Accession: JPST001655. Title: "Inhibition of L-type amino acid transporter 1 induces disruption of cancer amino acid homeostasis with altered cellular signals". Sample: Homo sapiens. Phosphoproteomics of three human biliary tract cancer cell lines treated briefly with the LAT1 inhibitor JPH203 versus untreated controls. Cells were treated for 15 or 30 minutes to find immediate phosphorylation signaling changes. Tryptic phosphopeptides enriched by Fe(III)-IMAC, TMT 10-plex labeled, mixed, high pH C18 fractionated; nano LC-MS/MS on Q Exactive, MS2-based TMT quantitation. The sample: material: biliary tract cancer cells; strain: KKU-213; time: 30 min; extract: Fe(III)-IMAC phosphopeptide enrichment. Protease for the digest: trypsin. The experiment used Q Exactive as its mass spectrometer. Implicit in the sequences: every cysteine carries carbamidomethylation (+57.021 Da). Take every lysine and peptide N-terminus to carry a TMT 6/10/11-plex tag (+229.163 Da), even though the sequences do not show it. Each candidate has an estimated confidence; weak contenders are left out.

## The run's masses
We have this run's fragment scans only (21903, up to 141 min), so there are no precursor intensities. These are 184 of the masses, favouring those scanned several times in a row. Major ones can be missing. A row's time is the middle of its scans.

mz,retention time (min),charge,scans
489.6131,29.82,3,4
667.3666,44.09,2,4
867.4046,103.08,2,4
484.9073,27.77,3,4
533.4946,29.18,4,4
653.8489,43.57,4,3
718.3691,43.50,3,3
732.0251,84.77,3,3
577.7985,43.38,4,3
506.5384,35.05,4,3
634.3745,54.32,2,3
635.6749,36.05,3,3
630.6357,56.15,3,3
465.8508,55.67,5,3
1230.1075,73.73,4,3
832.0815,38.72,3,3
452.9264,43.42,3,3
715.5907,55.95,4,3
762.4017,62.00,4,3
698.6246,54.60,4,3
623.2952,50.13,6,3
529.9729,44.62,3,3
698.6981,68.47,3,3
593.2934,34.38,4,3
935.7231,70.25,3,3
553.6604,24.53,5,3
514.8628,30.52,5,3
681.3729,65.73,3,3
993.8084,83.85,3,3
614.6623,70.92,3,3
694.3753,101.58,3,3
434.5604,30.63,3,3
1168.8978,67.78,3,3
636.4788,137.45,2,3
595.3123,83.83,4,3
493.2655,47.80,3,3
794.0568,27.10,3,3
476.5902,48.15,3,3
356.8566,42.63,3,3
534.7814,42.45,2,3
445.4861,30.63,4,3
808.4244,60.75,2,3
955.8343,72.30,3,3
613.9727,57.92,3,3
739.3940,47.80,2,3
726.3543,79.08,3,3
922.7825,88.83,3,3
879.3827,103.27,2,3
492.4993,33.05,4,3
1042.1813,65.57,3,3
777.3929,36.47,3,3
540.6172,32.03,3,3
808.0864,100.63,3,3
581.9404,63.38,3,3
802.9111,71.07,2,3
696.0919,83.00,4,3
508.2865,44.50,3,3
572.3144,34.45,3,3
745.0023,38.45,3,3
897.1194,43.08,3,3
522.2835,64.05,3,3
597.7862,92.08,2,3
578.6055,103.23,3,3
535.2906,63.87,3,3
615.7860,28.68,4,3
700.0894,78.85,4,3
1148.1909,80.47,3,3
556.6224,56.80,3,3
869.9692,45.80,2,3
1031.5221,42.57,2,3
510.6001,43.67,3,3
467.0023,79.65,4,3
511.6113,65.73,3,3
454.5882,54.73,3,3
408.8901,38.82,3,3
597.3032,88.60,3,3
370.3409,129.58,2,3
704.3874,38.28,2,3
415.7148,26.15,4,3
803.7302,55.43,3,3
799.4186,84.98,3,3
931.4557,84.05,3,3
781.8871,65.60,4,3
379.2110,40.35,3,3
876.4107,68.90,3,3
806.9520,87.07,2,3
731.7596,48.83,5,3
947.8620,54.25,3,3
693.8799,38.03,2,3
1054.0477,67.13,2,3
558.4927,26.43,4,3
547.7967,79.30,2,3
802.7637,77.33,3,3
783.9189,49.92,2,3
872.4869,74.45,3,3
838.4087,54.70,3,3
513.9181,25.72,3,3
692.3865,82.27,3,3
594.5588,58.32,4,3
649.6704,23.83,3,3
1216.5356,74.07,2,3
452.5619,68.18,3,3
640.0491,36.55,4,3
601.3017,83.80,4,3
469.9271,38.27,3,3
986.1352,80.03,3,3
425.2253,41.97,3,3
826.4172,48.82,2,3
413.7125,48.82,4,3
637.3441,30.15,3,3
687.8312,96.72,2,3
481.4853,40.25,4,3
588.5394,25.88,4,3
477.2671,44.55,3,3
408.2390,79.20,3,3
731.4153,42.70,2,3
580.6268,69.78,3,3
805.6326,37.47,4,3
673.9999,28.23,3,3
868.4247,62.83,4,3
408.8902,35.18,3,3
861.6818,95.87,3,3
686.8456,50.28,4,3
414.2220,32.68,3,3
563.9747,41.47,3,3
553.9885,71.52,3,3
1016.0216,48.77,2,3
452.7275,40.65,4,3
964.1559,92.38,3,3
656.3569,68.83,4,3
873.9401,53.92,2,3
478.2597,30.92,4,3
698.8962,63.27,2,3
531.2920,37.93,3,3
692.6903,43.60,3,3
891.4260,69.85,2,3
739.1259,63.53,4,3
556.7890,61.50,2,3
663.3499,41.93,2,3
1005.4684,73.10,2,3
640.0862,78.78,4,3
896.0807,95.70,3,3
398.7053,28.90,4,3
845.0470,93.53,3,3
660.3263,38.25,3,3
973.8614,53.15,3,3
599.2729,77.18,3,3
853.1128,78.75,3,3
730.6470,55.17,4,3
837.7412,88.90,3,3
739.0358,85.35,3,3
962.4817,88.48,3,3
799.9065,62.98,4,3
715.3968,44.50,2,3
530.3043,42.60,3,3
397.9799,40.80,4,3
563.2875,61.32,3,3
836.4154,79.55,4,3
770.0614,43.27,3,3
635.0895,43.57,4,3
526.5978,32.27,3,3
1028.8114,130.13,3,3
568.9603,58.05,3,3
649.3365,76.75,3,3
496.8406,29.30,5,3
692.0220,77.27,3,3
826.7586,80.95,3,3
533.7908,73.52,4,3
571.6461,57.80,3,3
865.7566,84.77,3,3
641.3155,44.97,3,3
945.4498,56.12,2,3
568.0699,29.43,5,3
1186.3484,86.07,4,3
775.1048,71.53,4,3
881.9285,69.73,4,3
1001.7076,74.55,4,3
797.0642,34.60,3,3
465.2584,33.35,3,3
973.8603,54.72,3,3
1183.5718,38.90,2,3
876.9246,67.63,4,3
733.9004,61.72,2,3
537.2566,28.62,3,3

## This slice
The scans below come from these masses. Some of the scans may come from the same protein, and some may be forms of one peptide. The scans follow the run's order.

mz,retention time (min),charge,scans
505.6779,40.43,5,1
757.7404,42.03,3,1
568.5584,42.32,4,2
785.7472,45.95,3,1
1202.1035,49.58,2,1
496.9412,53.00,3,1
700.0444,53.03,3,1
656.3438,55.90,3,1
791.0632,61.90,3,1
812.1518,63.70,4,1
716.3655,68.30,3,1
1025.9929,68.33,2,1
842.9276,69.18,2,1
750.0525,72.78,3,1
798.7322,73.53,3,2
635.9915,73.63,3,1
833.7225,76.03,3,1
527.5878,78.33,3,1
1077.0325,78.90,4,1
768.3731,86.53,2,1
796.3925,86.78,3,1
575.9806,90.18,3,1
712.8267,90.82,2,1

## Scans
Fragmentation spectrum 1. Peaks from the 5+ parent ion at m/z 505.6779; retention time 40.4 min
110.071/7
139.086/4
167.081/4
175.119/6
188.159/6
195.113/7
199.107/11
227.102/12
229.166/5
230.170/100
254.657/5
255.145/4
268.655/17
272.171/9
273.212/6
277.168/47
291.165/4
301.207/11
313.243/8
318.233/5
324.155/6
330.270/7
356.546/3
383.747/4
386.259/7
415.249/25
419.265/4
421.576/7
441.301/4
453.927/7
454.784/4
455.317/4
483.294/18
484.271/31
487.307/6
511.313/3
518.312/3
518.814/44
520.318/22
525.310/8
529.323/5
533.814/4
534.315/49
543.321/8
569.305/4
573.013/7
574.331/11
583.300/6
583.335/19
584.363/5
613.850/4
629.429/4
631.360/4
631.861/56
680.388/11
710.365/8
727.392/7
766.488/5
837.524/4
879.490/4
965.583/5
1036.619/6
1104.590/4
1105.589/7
Assignments:
175.12 → y1+
272.17 → y2+
629.43 → y3+
766.49 → y4+
383.75 → y4++
837.52 → y5+
419.27 → y5++
454.78 → y6++
965.58 → y7+
483.29 → y7++
1036.62 → y8+
518.81 → y8++
583.34 → y9++
631.86 → y10++
421.58 → y10+++
680.39 → y11++
453.93 → y11+++
573.01 → y12+++
301.21 → b1+
415.25 → b2+
583.30 → b6++
255.15 → y2-NH3+
574.33 → y9-H2O++
484.27 → b3-H3PO4+
710.37 → b5-H3PO4+
534.32 → b6-H3PO4++
273.21 → a1+
195.11 → int PP
199.11 → int PE-CO
227.10 → int PE
324.16 → int PPE
455.32 → int KP
487.31 → int EK
584.36 → int PEK
110.07 → Imm-H
230.17 → cleaved tag
Candidate: ANS[Phospho]PEKPPEAGAAHKPR
Assignment confidence: confident, 99%
Not ruled out: none close

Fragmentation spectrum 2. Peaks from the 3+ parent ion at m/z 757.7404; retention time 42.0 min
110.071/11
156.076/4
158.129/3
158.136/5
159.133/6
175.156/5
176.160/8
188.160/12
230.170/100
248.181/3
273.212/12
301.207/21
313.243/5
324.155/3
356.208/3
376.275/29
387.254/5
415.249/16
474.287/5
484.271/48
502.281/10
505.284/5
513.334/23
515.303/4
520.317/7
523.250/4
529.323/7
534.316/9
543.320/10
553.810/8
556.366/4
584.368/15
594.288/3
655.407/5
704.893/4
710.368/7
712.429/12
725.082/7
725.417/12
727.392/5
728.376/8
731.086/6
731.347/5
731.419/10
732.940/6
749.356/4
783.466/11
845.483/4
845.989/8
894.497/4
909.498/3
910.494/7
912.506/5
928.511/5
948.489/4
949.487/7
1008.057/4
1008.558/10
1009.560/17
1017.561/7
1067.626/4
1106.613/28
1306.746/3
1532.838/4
Compared with scan 1, the neutral mass is about 253.15 Da lighter. The peaks in common include scan 1's b1+ and b2+. Shifted by that mass: scan 1's y3+ to 376.28 (y1+ here), y4+ to 513.33 (y2+ here), y5+ to 584.37 (y3+ here), y7+ to 712.43 (y5+ here), y8+ to 783.47 (y6+ here).
Assignments:
376.28 → y1+
513.33 → y2+
584.37 → y3+
655.41 → y4+
712.43 → y5+
783.47 → y6+
912.51 → y7+
1009.56 → y8+
505.28 → y8++
1106.61 → y9+
553.81 → y9++
845.48 → y12++
301.21 → b1+
415.25 → b2+
894.50 → y7-H2O+
484.27 → b3-H3PO4+
710.37 → b5-H3PO4+
1067.63 → b6-H3PO4+
534.32 → b6-H3PO4++
273.21 → a1+
387.25 → a2+
725.08 → prec-H3PO4+++
324.16 → int PPE
523.25 → int PPEAGA
110.07 → Imm-H
230.17 → cleaved tag
725.42 → prec-H3PO4+++ isotope
845.99 → y12++ isotope
Candidate: ANS[Phospho]PEKPPEAGAAHK
Assignment confidence: confident, 99%
Not ruled out: none close

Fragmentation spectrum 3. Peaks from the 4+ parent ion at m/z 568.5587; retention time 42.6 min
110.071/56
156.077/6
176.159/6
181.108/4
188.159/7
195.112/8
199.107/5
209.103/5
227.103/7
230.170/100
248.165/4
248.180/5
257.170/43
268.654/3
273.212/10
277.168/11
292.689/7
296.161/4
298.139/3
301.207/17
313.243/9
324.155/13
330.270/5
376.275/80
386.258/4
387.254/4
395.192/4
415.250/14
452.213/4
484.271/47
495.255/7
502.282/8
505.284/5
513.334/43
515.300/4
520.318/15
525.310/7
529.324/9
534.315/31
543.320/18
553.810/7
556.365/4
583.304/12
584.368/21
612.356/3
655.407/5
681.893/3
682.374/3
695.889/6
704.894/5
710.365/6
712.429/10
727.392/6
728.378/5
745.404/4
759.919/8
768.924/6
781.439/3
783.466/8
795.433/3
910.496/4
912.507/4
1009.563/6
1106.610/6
The same neutral mass as scan 2, at another charge. Recurring here: scan 2's y4+, y5+, y6+, y7+, y8+, y8++, y9+ and y9++.
Assignments:
376.28 → y1+
513.33 → y2+
257.17 → y2++
584.37 → y3+
292.69 → y3++
655.41 → y4+
712.43 → y5+
783.47 → y6+
912.51 → y7+
1009.56 → y8+
505.28 → y8++
1106.61 → y9+
553.81 → y9++
301.21 → b1+
415.25 → b2+
583.30 → b6++
484.27 → b3-H3PO4+
710.37 → b5-H3PO4+
534.32 → b6-H3PO4++
695.89 → b9-H3PO4++
759.92 → b11-H3PO4++
795.43 → b12-H3PO4++
273.21 → a1+
387.25 → a2+
181.11 → int AH-CO
195.11 → int PP
199.11 → int PE-CO
209.10 → int AH
227.10 → int PE
298.14 → int PEA
324.16 → int PPE
395.19 → int PPEA
452.21 → int PPEAG
110.07 → Imm-H
230.17 → cleaved tag
Candidate: ANS[Phospho]PEKPPEAGAAHK
Assignment confidence: confident, 99%
Not ruled out: none close

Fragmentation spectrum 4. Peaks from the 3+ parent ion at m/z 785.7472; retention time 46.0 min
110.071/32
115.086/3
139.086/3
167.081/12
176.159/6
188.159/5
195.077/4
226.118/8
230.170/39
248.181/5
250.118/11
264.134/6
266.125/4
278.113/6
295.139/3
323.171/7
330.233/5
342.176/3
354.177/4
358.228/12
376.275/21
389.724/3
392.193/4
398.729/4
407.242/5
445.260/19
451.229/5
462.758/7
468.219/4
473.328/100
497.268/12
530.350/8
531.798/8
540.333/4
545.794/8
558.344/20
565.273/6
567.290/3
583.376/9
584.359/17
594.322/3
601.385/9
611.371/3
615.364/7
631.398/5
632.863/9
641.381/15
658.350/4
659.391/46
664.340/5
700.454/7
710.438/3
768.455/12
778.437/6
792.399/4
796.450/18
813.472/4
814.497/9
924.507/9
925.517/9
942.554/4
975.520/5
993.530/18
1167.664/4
Assignments:
376.28 → y1+
473.33 → y2+
601.39 → y3+
700.45 → y4+
814.50 → y5+
942.55 → y6+
1167.66 → y8+
632.86 → y9++
358.23 → b1+
445.26 → b2+
558.34 → b3+
659.39 → b4+
796.45 → b5+
398.73 → b5++
924.51 → b6+
462.76 → b6++
583.38 → y3-H2O+
584.36 → y3-NH3+
540.33 → b3-H2O+
641.38 → b4-H2O+
778.44 → b5-H2O+
389.72 → b5-H2O++
993.53 → b7-H3PO4+
497.27 → b7-H3PO4++
545.79 → b8-H3PO4++
594.32 → b9-H3PO4++
658.35 → b10-H3PO4++
330.23 → a1+
530.35 → a3+
631.40 → a4+
768.46 → a5+
226.12 → int PQ
266.13 → int HQ
323.17 → int PPQ
342.18 → int QNV
354.18 → int PQQ
451.23 → int PPQQ
468.22 → int PQQN
565.27 → int PPQQN
567.29 → int PQQNV
664.34 → int PPQQNV
110.07 → Imm-H
230.17 → cleaved tag
925.52 → b6+ isotope
Candidate: QSLTHQS[Phospho]PPQQNVQPK
Assignment confidence: confident, 99%
Not ruled out: none close

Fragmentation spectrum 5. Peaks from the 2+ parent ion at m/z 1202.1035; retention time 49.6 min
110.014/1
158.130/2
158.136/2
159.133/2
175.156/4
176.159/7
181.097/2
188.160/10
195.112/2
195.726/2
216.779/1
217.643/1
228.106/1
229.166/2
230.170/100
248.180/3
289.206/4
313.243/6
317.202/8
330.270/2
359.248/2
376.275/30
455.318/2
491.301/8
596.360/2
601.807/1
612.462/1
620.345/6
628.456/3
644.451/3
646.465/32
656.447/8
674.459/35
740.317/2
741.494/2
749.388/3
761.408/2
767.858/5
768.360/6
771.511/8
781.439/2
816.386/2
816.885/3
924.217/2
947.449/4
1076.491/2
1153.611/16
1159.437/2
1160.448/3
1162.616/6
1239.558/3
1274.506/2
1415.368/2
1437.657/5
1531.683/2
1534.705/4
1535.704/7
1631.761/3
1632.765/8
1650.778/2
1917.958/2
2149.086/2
Assignments:
376.28 → y1+
491.30 → y2+
620.35 → y3+
749.39 → y4+
317.20 → b1+
674.46 → b2+
771.51 → b3+
359.25 → y1-NH3+
947.45 → y6-H3PO4+
1076.49 → y7-H3PO4+
1239.56 → y8-H3PO4+
1437.66 → y10-H3PO4+
1534.71 → y11-H3PO4+
767.86 → y11-H3PO4++
1631.76 → y12-H3PO4+
816.39 → y12-H3PO4++
656.45 → b2-H2O+
289.21 → a1+
646.47 → a2+
195.11 → int PP
455.32 → int KP
230.17 → cleaved tag
768.36 → y11-H3PO4++ isotope
816.89 → y12-H3PO4++ isotope
1535.70 → y11-H3PO4+ isotope
Candidate: SKPPPTYES[Phospho]EEEDK
Assignment confidence: confident, 99%
Not ruled out: none close

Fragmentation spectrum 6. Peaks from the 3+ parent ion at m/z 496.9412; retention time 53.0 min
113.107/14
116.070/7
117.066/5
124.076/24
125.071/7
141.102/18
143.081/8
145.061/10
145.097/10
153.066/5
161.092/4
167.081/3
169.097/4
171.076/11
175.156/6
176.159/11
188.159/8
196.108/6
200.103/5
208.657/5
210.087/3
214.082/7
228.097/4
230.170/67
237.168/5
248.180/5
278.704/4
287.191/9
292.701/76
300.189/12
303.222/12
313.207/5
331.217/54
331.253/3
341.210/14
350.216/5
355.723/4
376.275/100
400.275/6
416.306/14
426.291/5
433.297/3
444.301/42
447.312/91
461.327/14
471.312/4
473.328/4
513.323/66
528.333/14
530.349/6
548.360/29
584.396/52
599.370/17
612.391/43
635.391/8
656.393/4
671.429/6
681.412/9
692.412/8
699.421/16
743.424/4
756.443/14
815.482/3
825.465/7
Assignments:
376.28 → y1+
447.31 → y2+
548.36 → y3+
635.39 → y4+
692.41 → y5+
331.22 → b1+
444.30 → b2+
530.35 → y3-H2O+
426.29 → b2-H2O+
513.32 → b3-H3PO4+
612.39 → b4-H3PO4+
699.42 → b5-H3PO4+
756.44 → b6-H3PO4+
303.22 → a1+
416.31 → a2+
117.07 → int SG-CO
145.06 → int SG
230.17 → cleaved tag
Candidate: TIS[Phospho]VSGSTAK
Assignment confidence: confident, 98%
Not ruled out: none close

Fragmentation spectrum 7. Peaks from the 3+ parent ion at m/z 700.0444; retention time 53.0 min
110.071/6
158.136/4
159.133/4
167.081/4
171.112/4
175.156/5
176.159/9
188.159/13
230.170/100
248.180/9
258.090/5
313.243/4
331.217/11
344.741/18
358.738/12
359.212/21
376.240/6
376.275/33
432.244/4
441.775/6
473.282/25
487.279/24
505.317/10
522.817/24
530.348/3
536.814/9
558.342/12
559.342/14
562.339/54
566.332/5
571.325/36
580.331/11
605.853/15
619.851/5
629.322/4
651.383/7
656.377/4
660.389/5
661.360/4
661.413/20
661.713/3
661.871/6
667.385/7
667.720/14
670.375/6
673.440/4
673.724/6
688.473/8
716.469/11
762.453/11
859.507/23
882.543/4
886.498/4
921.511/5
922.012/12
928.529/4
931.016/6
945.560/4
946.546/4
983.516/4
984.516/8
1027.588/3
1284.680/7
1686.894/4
Assignments:
376.28 → y1+
505.32 → y2+
562.34 → y3+
661.41 → y4+
762.45 → y5+
859.51 → y6+
359.21 → b1+
716.47 → b2+
358.74 → b2++
487.28 → b4++
536.81 → b5++
928.53 → y7-H3PO4+
1027.59 → y8-H3PO4+
1284.68 → y10-H3PO4+
571.33 → b6-H3PO4++
619.85 → b7-H3PO4++
670.38 → b8-H3PO4++
331.22 → a1+
688.47 → a2+
667.39 → prec-H3PO4+++
258.09 → int PC
230.17 → cleaved tag
667.72 → prec-H3PO4+++ isotope
Candidate: EKPCVS[Phospho]PTVGEK
Assignment confidence: confident, 99%
Not ruled out: none close

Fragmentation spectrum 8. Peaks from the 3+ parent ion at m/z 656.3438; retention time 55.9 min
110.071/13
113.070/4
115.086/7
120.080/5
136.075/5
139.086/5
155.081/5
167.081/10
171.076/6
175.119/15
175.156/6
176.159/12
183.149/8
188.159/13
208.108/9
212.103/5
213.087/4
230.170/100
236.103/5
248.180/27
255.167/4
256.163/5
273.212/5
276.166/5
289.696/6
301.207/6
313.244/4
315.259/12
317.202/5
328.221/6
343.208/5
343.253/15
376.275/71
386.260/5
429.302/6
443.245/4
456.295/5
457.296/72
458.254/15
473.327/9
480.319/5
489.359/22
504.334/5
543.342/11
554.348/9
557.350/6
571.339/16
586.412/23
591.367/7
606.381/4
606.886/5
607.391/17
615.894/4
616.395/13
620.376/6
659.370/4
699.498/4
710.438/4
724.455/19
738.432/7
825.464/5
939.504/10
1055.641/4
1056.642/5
Assignments:
376.28 → y1+
489.36 → y2+
586.41 → y3+
343.25 → b1+
457.30 → b2+
554.35 → b3+
738.43 → b5+
825.46 → b6+
939.50 → b8+
328.22 → y4-H3PO4++
315.26 → a1+
429.30 → a2+
710.44 → a5+
230.17 → cleaved tag
Candidate: INPPSSGGTSSS[Phospho]PIK
Assignment confidence: likely, 75%
Not ruled out: INPPSSGGTSS[Phospho]SPIK (unlikely, 10%); INPPSSGGTS[Phospho]SSPIK (unlikely, 5%)
The peaks do not settle the modification site.

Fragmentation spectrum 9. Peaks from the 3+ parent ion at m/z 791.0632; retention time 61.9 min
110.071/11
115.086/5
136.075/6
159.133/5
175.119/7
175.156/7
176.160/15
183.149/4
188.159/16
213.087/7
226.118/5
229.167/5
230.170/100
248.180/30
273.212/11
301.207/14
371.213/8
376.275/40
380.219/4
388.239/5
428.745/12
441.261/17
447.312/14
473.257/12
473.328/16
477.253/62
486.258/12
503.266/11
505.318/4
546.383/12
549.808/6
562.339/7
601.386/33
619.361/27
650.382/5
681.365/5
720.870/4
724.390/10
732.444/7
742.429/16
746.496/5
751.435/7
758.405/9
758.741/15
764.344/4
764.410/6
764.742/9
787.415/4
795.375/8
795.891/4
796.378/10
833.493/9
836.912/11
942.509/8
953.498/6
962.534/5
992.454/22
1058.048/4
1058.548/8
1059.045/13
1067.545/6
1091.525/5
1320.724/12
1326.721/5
Assignments:
376.28 → y1+
447.31 → y2+
601.39 → y4+
301.21 → b1+
388.24 → b2+
503.27 → b3+
764.34 → b5+
992.45 → b7+
1091.53 → b8+
681.37 → y11-H2O++
836.91 → b14-H3PO4++
273.21 → a1+
758.41 → prec-H3PO4+++
226.12 → int PGA
230.17 → cleaved tag
758.74 → prec-H3PO4+++ isotope
Candidate: ASDTCLDVIGGRDT[Phospho]PGAK
Assignment confidence: confident, 99%
Not ruled out: none close

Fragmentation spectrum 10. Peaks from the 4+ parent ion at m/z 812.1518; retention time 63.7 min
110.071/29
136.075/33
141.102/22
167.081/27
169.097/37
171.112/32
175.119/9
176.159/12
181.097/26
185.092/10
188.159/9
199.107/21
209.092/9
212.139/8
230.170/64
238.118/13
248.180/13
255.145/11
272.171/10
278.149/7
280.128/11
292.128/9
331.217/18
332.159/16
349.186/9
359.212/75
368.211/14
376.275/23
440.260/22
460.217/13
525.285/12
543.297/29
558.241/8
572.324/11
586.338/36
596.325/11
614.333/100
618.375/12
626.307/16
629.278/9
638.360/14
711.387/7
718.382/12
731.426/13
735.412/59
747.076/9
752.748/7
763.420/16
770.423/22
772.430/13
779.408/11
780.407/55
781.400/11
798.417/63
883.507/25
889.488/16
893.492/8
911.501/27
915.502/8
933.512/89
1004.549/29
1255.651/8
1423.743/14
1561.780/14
Assignments:
175.12 → y1+
272.17 → y2+
440.26 → y4+
638.36 → y6+
735.41 → y7+
368.21 → y7++
933.51 → y9+
1004.55 → y10+
1255.65 → y13+
1423.74 → y15+
359.21 → b1+
543.30 → b3+
614.33 → b4+
711.39 → b5+
798.42 → b6+
911.50 → b7+
255.15 → y2-NH3+
718.38 → y7-NH3+
915.50 → y9-H2O+
525.29 → b3-H2O+
596.33 → b4-H2O+
780.41 → b6-H2O+
893.49 → b7-H2O+
331.22 → a1+
586.34 → a4+
770.42 → a6+
883.51 → a7+
141.10 → int AP-CO
167.08 → int PS-H2O
169.10 → int AP
171.11 → int PT-CO
181.10 → int PT-H2O
185.09 → int PS
199.11 → int PT
292.13 → int YQ
332.16 → int PAY
460.22 → int PAYQ
110.07 → Imm-H
136.08 → Imm-Y
230.17 → cleaved tag
Candidate: EPSAPSIPT[Phospho]PAYQSSPAGGHAPTPPTPAPR
Assignment confidence: possible, 40%
Not ruled out: EPSAPSIPTPAYQSS[Phospho]PAGGHAPTPPTPAPR (unlikely, 35%); EPSAPSIPTPAY[Phospho]QSSPAGGHAPTPPTPAPR (unlikely, 15%); EPSAPSIPTPAYQS[Phospho]SPAGGHAPTPPTPAPR (unlikely, 10%)
The peaks do not settle the modification site.

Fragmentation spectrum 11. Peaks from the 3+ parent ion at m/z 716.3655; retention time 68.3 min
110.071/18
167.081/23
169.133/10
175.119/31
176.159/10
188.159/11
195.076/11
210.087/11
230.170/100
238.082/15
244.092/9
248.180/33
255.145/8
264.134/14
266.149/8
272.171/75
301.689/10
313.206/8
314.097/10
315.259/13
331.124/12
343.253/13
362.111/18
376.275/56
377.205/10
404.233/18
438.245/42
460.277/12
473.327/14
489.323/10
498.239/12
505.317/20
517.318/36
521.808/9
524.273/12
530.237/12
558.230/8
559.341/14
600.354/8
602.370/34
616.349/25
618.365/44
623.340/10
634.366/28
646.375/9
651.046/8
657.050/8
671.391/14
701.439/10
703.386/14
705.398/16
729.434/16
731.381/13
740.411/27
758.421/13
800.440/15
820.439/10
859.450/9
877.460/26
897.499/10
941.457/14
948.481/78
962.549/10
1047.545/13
Assignments:
376.28 → y1+
505.32 → y2+
602.37 → y3+
301.69 → y3++
404.23 → b2+
517.32 → b3+
618.37 → b4+
705.40 → b5+
948.48 → b7+
1047.55 → b8+
671.39 → y4-H3PO4+
758.42 → y5-H3PO4+
600.35 → b4-H2O+
489.32 → a3+
331.12 → int SQD
230.17 → cleaved tag
Candidate: SSITSQDVLMSS[Phospho]PEK
Assignment confidence: probable, 90%
Not ruled out: SSITSQDVLMS[Phospho]SPEK (unlikely, 10%)
The peaks do not settle the modification site.

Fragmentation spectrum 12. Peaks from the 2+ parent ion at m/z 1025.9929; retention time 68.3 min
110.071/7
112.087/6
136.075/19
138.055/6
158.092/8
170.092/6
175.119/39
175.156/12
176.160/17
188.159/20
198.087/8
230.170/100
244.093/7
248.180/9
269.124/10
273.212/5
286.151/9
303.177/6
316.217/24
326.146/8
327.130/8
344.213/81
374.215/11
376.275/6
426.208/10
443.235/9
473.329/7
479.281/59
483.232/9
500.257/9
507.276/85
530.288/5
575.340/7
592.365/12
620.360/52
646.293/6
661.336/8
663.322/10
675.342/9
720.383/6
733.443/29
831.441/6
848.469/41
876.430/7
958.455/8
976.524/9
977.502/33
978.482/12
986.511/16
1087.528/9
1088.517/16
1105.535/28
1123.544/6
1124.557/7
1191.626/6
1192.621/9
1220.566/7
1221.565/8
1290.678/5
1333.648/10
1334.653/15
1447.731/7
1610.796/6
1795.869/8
Assignments:
175.12 → y1+
303.18 → y2+
374.22 → y3+
344.21 → b1+
507.28 → b2+
620.36 → b3+
733.44 → b4+
848.47 → b5+
976.52 → b6+
1191.63 → b8+
1290.68 → b9+
158.09 → y1-NH3+
286.15 → y2-NH3+
443.24 → y4-H3PO4+
500.26 → y5-H3PO4+
663.32 → y6-H3PO4+
876.43 → y8-H3PO4+
1105.54 → y10-H3PO4+
1220.57 → y11-H3PO4+
1333.65 → y12-H3PO4+
831.44 → b5-NH3+
316.22 → a1+
479.28 → a2+
592.37 → a3+
244.09 → int DQ
112.09 → Imm-R-NH3
136.08 → Imm-Y
230.17 → cleaved tag
1221.57 → y11-H3PO4+ isotope
1334.65 → y12-H3PO4+ isotope
Candidate: NYILDQTNVYGS[Phospho]AQR
Assignment confidence: confident, 99%
Not ruled out: none close

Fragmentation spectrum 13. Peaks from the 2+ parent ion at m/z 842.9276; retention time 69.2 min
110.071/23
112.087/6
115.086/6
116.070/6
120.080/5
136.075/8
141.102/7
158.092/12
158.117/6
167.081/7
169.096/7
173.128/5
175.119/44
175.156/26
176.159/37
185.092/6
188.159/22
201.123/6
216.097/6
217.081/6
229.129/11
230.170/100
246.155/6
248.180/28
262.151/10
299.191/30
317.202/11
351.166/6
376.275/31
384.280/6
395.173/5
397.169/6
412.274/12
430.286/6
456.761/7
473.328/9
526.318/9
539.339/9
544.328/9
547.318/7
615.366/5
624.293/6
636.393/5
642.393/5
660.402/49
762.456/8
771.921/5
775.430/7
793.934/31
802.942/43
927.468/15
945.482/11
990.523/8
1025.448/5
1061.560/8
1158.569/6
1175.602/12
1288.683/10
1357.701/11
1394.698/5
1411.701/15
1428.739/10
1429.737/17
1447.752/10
Assignments:
175.12 → y1+
246.16 → y2+
547.32 → y5+
660.40 → y6+
775.43 → y7+
990.52 → y9+
1061.56 → y10+
1175.60 → y11+
1288.68 → y12+
397.17 → b1+
624.29 → b3+
1025.45 → b7+
158.09 → y1-NH3+
229.13 → y2-NH3+
642.39 → y6-H2O+
1158.57 → y11-NH3+
412.27 → b2-H3PO4+
526.32 → b3-H3PO4+
927.47 → b7-H3PO4+
793.93 → prec-H3PO4++
112.09 → Imm-R-NH3
230.17 → cleaved tag
Candidate: S[Phospho]LNANTDITSLAR
Assignment confidence: confident, 99%
Not ruled out: none close

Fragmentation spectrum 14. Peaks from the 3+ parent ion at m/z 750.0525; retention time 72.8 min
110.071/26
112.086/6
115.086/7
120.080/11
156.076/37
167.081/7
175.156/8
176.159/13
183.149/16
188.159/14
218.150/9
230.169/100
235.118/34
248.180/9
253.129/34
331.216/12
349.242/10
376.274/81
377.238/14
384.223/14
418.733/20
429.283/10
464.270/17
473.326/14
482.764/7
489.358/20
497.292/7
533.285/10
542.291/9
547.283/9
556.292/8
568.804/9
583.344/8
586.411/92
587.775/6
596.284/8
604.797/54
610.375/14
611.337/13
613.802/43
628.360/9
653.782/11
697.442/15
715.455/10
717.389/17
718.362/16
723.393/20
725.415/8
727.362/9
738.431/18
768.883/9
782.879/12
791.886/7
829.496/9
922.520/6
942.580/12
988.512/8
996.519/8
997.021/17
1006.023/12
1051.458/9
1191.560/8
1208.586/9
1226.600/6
Assignments:
376.27 → y1+
489.36 → y2+
586.41 → y3+
715.46 → y4+
829.50 → y5+
942.58 → y6+
377.24 → b1+
464.27 → b2+
611.34 → b3+
384.22 → b4++
653.78 → b8++
697.44 → y4-H2O+
418.73 → b5-H3PO4++
482.76 → b6-H3PO4++
547.28 → b7-H3PO4++
1208.59 → b8-H3PO4+
604.80 → b8-H3PO4++
718.36 → b10-H3PO4++
782.88 → b11-H3PO4++
349.24 → a1+
583.34 → a3+
717.39 → prec-H3PO4+++
112.09 → Imm-R-NH3
120.08 → Imm-F
230.17 → cleaved tag
Candidate: FSFRS[Phospho]QEDLNEPIK
Assignment confidence: confident, 99%
Not ruled out: none close

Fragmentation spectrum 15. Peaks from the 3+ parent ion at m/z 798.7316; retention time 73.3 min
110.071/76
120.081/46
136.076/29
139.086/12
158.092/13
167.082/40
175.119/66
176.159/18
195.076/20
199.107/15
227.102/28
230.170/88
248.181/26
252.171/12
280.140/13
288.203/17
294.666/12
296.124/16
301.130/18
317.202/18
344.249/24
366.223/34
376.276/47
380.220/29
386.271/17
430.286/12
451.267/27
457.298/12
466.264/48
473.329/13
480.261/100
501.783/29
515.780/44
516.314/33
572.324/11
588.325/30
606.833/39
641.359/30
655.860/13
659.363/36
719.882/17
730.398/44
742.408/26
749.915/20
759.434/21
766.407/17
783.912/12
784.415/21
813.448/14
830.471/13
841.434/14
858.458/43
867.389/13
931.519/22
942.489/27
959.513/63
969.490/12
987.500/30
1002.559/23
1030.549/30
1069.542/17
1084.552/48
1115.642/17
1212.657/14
Assignments:
175.12 → y1+
288.20 → y2+
451.27 → y3+
588.33 → y4+
294.67 → y4++
659.36 → y5+
730.40 → y6+
858.46 → y7+
987.50 → y8+
1084.55 → y9+
386.27 → b1+
759.43 → b4+
380.22 → b4++
830.47 → b5+
959.51 → b6+
480.26 → b6++
1030.55 → b7+
515.78 → b7++
572.32 → b8++
158.09 → y1-NH3+
841.43 → y7-NH3+
969.49 → y8-H2O+
516.31 → b2-NH3+
742.41 → b4-NH3+
813.45 → b5-NH3+
942.49 → b6-NH3+
1212.66 → b9-H3PO4+
606.83 → b9-H3PO4++
719.88 → b11-H3PO4++
783.91 → b12-H3PO4++
931.52 → a6+
1002.56 → a7+
199.11 → int PE-CO
227.10 → int PE
280.14 → int AAH
301.13 → int HY
110.07 → Imm-H
120.08 → Imm-F
136.08 → Imm-Y
230.17 → cleaved tag
784.42 → b12-H3PO4++ isotope
Candidate: RFPEAEALS[Phospho]PEQAAHYLR
Assignment confidence: confident, 99%
Not ruled out: none close

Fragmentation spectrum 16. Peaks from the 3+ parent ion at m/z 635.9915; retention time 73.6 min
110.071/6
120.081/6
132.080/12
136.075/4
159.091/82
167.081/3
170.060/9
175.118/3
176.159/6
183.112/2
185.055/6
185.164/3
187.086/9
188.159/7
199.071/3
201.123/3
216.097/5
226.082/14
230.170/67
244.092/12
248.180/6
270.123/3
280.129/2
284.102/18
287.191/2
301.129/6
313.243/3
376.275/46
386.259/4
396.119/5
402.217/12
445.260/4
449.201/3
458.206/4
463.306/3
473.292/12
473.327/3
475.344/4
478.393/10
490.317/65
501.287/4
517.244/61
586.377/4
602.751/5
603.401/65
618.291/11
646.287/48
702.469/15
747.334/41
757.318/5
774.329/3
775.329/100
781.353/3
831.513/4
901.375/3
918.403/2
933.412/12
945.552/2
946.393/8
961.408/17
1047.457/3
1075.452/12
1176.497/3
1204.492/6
Assignments:
376.28 → y1+
490.32 → y2+
603.40 → y3+
702.47 → y4+
831.51 → y5+
945.55 → y6+
287.19 → b1+
402.22 → b2+
517.24 → b3+
646.29 → b4+
775.33 → b5+
961.41 → b6+
1075.45 → b7+
1204.49 → b8+
473.29 → y2-NH3+
586.38 → y3-NH3+
757.32 → b5-H2O+
618.29 → a4+
747.33 → a5+
933.41 → a6+
1047.46 → a7+
1176.50 → a8+
216.10 → int NE-CO
226.08 → int NE-H2O
244.09 → int NE
301.13 → int WN
159.09 → Imm-W
230.17 → cleaved tag
Candidate: GDDEEWNEVLNK
Assignment confidence: confident, 99%
Not ruled out: none close

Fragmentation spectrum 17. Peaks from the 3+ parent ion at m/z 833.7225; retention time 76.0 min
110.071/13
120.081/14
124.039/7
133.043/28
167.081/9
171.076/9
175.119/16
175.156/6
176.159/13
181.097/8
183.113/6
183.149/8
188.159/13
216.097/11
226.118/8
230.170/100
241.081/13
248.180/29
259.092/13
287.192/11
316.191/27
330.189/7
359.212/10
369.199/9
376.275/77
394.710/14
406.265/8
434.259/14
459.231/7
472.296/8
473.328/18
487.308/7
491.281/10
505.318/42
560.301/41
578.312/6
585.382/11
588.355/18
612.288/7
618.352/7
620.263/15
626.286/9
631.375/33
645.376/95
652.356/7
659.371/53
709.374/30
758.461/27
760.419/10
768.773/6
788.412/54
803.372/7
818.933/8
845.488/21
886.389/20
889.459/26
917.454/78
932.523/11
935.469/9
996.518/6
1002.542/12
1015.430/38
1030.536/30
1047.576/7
Assignments:
376.28 → y1+
505.32 → y2+
652.36 → y3+
709.37 → y4+
996.52 → y7+
287.19 → b1+
434.26 → b2+
491.28 → b3+
886.39 → b6+
1015.43 → b7+
487.31 → y2-H2O+
588.36 → y3-CH4SO+
645.38 → y4-CH4SO+
758.46 → y5-CH4SO+
845.49 → y6-CH4SO+
932.52 → y7-CH4SO+
560.30 → b4-H3PO4+
659.37 → b5-H3PO4+
788.41 → b6-H3PO4+
917.45 → b7-H3PO4+
1030.54 → b8-H3PO4+
406.27 → a2+
216.10 → int TN
241.08 → int EE-H2O
259.09 → int EE
120.08 → Imm-F
133.04 → Imm-C(cam)
230.17 → cleaved tag
Candidate: GFGS[Phospho]VEELCTNSSLGM[Oxidation]EK
Assignment confidence: confident, 99%
Not ruled out: none close

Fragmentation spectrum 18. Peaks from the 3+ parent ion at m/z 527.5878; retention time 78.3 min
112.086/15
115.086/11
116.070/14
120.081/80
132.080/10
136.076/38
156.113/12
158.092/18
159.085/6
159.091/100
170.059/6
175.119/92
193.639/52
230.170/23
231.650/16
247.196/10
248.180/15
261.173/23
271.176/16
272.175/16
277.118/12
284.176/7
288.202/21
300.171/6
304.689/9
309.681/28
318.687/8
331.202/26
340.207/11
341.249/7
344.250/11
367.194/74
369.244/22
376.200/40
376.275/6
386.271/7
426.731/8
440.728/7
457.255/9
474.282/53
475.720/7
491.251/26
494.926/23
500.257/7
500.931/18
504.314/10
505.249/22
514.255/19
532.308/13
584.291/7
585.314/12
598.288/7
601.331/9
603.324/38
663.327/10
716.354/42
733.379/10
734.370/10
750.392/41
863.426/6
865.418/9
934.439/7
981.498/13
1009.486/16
Assignments:
175.12 → y1+
288.20 → y2+
474.28 → y3+
603.32 → y4+
750.39 → y5+
865.42 → y6+
386.27 → b1+
193.64 → b1++
158.09 → y1-NH3+
271.18 → y2-NH3+
457.26 → y3-NH3+
585.31 → y4-H2O+
934.44 → y7-H3PO4+
532.31 → b2-NH3+
309.68 → b3-H3PO4++
733.38 → b4-H3PO4+
367.19 → b4-H3PO4++
440.73 → b5-H3PO4++
1009.49 → b6-H3PO4+
505.25 → b6-H3PO4++
598.29 → b7-H3PO4++
494.93 → prec-H3PO4+++
272.18 → int WL-CO
277.12 → int FE
300.17 → int WL
112.09 → Imm-R-NH3
120.08 → Imm-F
136.08 → Imm-Y
159.09 → Imm-W
230.17 → cleaved tag
Candidate: RYS[Phospho]DFEWLR
Assignment confidence: confident, 99%
Not ruled out: none close

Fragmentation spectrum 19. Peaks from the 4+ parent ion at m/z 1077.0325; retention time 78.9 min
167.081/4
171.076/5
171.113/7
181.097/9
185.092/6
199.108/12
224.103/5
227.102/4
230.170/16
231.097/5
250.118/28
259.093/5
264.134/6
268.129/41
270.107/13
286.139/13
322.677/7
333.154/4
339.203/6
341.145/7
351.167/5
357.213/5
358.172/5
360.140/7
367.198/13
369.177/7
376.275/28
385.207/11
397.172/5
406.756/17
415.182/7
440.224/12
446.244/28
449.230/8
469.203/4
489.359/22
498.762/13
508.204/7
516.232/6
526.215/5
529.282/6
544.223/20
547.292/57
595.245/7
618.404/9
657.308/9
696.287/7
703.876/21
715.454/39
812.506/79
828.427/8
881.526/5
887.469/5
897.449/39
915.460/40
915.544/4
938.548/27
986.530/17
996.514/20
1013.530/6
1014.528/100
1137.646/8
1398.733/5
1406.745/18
Assignments:
376.28 → y1+
489.36 → y2+
618.40 → y3+
715.45 → y4+
812.51 → y5+
406.76 → y5++
446.24 → b2+
547.29 → b3+
828.43 → b6+
915.46 → b7+
1014.53 → b8+
1398.73 → b12+
881.53 → y6-H3PO4+
938.55 → y7-H3PO4+
1137.65 → y9-H3PO4+
1406.75 → y12-H3PO4+
703.88 → y12-H3PO4++
529.28 → b3-H2O+
897.45 → b7-H2O+
996.51 → b8-H2O+
887.47 → a7+
986.53 → a8+
167.08 → int PS-H2O
171.11 → int TP-CO
181.10 → int TP-H2O
185.09 → int PS
199.11 → int TP
227.10 → int PE
231.10 → int TE
259.09 → int EE
268.13 → int PTS-H2O
270.11 → int PGD
286.14 → int PTS
341.15 → int PGDA
360.14 → int TEE
369.18 → int PPSS
385.21 → int SVPT
415.18 → int PSTE
469.20 → int PGDAQ
544.22 → int PSTEE
657.31 → int PSTEEI
230.17 → cleaved tag
Candidate: TDTPPSSVPTSVISTPSTEEIQSETPGDAQGS[Phospho]PPELK
Assignment confidence: probable, 90%
Not ruled out: none close

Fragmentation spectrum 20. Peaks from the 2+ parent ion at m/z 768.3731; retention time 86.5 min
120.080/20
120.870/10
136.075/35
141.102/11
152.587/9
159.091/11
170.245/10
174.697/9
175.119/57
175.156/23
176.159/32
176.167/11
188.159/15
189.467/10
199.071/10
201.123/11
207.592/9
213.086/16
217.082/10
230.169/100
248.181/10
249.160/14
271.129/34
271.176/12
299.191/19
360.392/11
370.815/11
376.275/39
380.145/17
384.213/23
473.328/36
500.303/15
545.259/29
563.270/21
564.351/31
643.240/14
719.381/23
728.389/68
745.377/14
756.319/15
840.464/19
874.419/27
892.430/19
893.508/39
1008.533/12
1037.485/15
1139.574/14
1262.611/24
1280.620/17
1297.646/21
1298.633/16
Assignments:
175.12 → y1+
564.35 → y4+
893.51 → y7+
1008.53 → y8+
1139.57 → y9+
643.24 → b3+
756.32 → b4+
271.18 → y2-NH3+
545.26 → b3-H3PO4+
745.38 → b5-H3PO4+
874.42 → b6-H3PO4+
1037.49 → b7-H3PO4+
719.38 → prec-H3PO4++
380.15 → int SEY
136.08 → Imm-Y
230.17 → cleaved tag
Candidate: S[Phospho]MDLSEYIIR
Assignment confidence: confident, 99%
Not ruled out: none close

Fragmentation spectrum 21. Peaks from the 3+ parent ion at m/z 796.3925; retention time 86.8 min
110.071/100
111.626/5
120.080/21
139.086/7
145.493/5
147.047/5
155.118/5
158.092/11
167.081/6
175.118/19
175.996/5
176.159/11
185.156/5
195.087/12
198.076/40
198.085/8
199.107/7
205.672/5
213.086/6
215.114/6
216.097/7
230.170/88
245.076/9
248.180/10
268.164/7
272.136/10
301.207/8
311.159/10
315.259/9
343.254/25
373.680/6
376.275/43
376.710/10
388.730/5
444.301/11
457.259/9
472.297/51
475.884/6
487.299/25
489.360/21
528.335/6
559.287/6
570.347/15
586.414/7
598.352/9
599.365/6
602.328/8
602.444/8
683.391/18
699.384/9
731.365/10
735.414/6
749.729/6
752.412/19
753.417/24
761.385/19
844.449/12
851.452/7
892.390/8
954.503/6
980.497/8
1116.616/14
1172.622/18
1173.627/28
Assignments:
175.12 → y1+
487.30 → y5+
602.33 → y6+
731.37 → y7+
844.45 → y8+
1172.62 → y12+
343.25 → b1+
472.30 → b2+
683.39 → b4+
158.09 → y1-NH3+
215.11 → y2-NH3+
272.14 → y3-NH3+
752.41 → b5-H3PO4+
980.50 → b7-H3PO4+
559.29 → b8-H3PO4++
315.26 → a1+
444.30 → a2+
198.09 → int GGT-H2O
216.10 → int GGT
110.07 → Imm-H
230.17 → cleaved tag
Candidate: LEPNS[Phospho]PMHGGTLLEDVVGGR
Assignment confidence: confident, 99%
Not ruled out: none close

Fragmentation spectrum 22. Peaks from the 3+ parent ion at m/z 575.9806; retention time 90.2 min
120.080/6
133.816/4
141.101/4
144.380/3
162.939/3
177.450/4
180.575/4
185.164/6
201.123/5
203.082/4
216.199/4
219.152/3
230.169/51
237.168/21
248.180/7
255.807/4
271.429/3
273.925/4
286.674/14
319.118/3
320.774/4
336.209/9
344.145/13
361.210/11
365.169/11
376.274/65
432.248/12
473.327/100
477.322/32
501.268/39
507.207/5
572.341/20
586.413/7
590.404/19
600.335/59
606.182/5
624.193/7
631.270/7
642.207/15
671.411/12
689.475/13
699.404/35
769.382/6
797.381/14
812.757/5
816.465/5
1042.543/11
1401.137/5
Assignments:
376.27 → y1+
473.33 → y2+
237.17 → y2++
586.41 → y3+
816.47 → y5+
361.21 → b1+
432.25 → b2+
797.38 → b5+
501.27 → b3-H3PO4+
600.34 → b4-H3PO4+
699.40 → b5-H3PO4+
1042.54 → b8-H3PO4+
769.38 → a5+
344.15 → int IDD
230.17 → cleaved tag
Candidate: MAS[Phospho]VVIDDLPK
Assignment confidence: confident, 99%
Not ruled out: none close

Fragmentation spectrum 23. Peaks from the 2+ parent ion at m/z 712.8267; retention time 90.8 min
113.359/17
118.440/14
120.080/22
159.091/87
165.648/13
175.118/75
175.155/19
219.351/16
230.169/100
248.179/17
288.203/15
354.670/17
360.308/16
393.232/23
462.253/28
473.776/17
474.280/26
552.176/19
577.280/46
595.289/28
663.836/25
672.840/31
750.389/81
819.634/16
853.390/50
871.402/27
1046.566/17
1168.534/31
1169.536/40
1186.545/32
Against scan 18, the neutral mass is about 156.10 Da lighter. The peaks in common include that scan's y1+, y2+, y3+ and y5+.
Assignments:
175.12 → y1+
288.20 → y2+
474.28 → y3+
750.39 → y5+
393.23 → b1+
462.25 → b2-H3PO4+
577.28 → b3-H3PO4+
853.39 → b5-H3PO4+
663.84 → prec-H3PO4++
120.08 → Imm-F
159.09 → Imm-W
230.17 → cleaved tag
Candidate: YS[Phospho]DFEWLR
Assignment confidence: confident, 99%
Not ruled out: none close

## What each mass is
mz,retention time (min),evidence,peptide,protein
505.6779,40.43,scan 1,ANS[Phospho]PEKPPEAGAAHKPR,LRWD1
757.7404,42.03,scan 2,ANS[Phospho]PEKPPEAGAAHK,LRWD1
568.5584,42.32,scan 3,ANS[Phospho]PEKPPEAGAAHK,LRWD1
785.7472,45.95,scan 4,QSLTHQS[Phospho]PPQQNVQPK,BRD4
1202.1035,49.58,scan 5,SKPPPTYES[Phospho]EEEDK,BRD4
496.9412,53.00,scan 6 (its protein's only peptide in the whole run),TIS[Phospho]VSGSTAK,DMXL2 (rests on one peptide)
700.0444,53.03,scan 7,EKPCVS[Phospho]PTVGEK,CRYBG3
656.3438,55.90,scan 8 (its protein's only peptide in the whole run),INPPSSGGTSSS[Phospho]PIK (site uncertain),POU2F1 (rests on one peptide)
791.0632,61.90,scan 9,ASDTCLDVIGGRDT[Phospho]PGAK,CRYBG3
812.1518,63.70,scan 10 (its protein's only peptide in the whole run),EPSAPSIPT[Phospho]PAYQSSPAGGHAPTPPTPAPR (site uncertain),PDCD6IP (rests on one peptide)
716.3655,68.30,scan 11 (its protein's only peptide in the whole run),SSITSQDVLMSS[Phospho]PEK (site uncertain),DLGAP5 (rests on one peptide)
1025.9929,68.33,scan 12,NYILDQTNVYGS[Phospho]AQR,HNRNPUL1
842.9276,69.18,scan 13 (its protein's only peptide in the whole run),S[Phospho]LNANTDITSLAR,KIFAP3 (rests on one peptide)
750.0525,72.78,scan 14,FSFRS[Phospho]QEDLNEPIK,CLASP1
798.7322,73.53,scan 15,RFPEAEALS[Phospho]PEQAAHYLR,ERCC6L
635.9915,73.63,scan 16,GDDEEWNEVLNK,NAT10
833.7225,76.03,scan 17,GFGS[Phospho]VEELCTNSSLGM[Oxidation]EK,ERCC6L
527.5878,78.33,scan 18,RYS[Phospho]DFEWLR,SNX3
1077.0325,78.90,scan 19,TDTPPSSVPTSVISTPSTEEIQSETPGDAQGS[Phospho]PPELK,CHAF1B
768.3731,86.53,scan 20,S[Phospho]MDLSEYIIR,NAT10
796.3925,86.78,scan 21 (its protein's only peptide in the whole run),LEPNS[Phospho]PMHGGTLLEDVVGGR,HAUS6 (rests on one peptide)
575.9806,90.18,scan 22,MAS[Phospho]VVIDDLPK,ERCC6L
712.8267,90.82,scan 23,YS[Phospho]DFEWLR,SNX3

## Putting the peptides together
- Scans 1, 2 and 3: 2 peptides of Leucine-rich repeat and WD repeat-containing protein 1 (LRWD1, Q9UFC0). These scans cover residues 210-226 of its 647 residues.
- Scans 4 and 5: 2 peptides of Bromodomain-containing protein 4 (BRD4, O60885). These scans cover residues 593-606 and 1077-1092 of its 1362 residues.
- Scans 7 and 9: 2 peptides of Very large A-kinase anchor protein (CRYBG3, Q68DQ2). These scans cover residues 1275-1286 and 2889-2906 of its 2970 residues.
- Scans 15, 17 and 22: 3 peptides of DNA excision repair protein ERCC-6-like (ERCC6L, Q2NKX8). These scans cover residues 6-23, 772-782 and 817-834 of its 1250 residues.
- Scans 16 and 20: 2 peptides of RNA cytidine acetyltransferase (NAT10, Q9H0A0). These scans cover residues 957-978 of its 1025 residues.
- Scans 18 and 23: 2 peptides of Sorting nexin-3 (SNX3, O60493). These scans cover residues 70-78 of its 162 residues.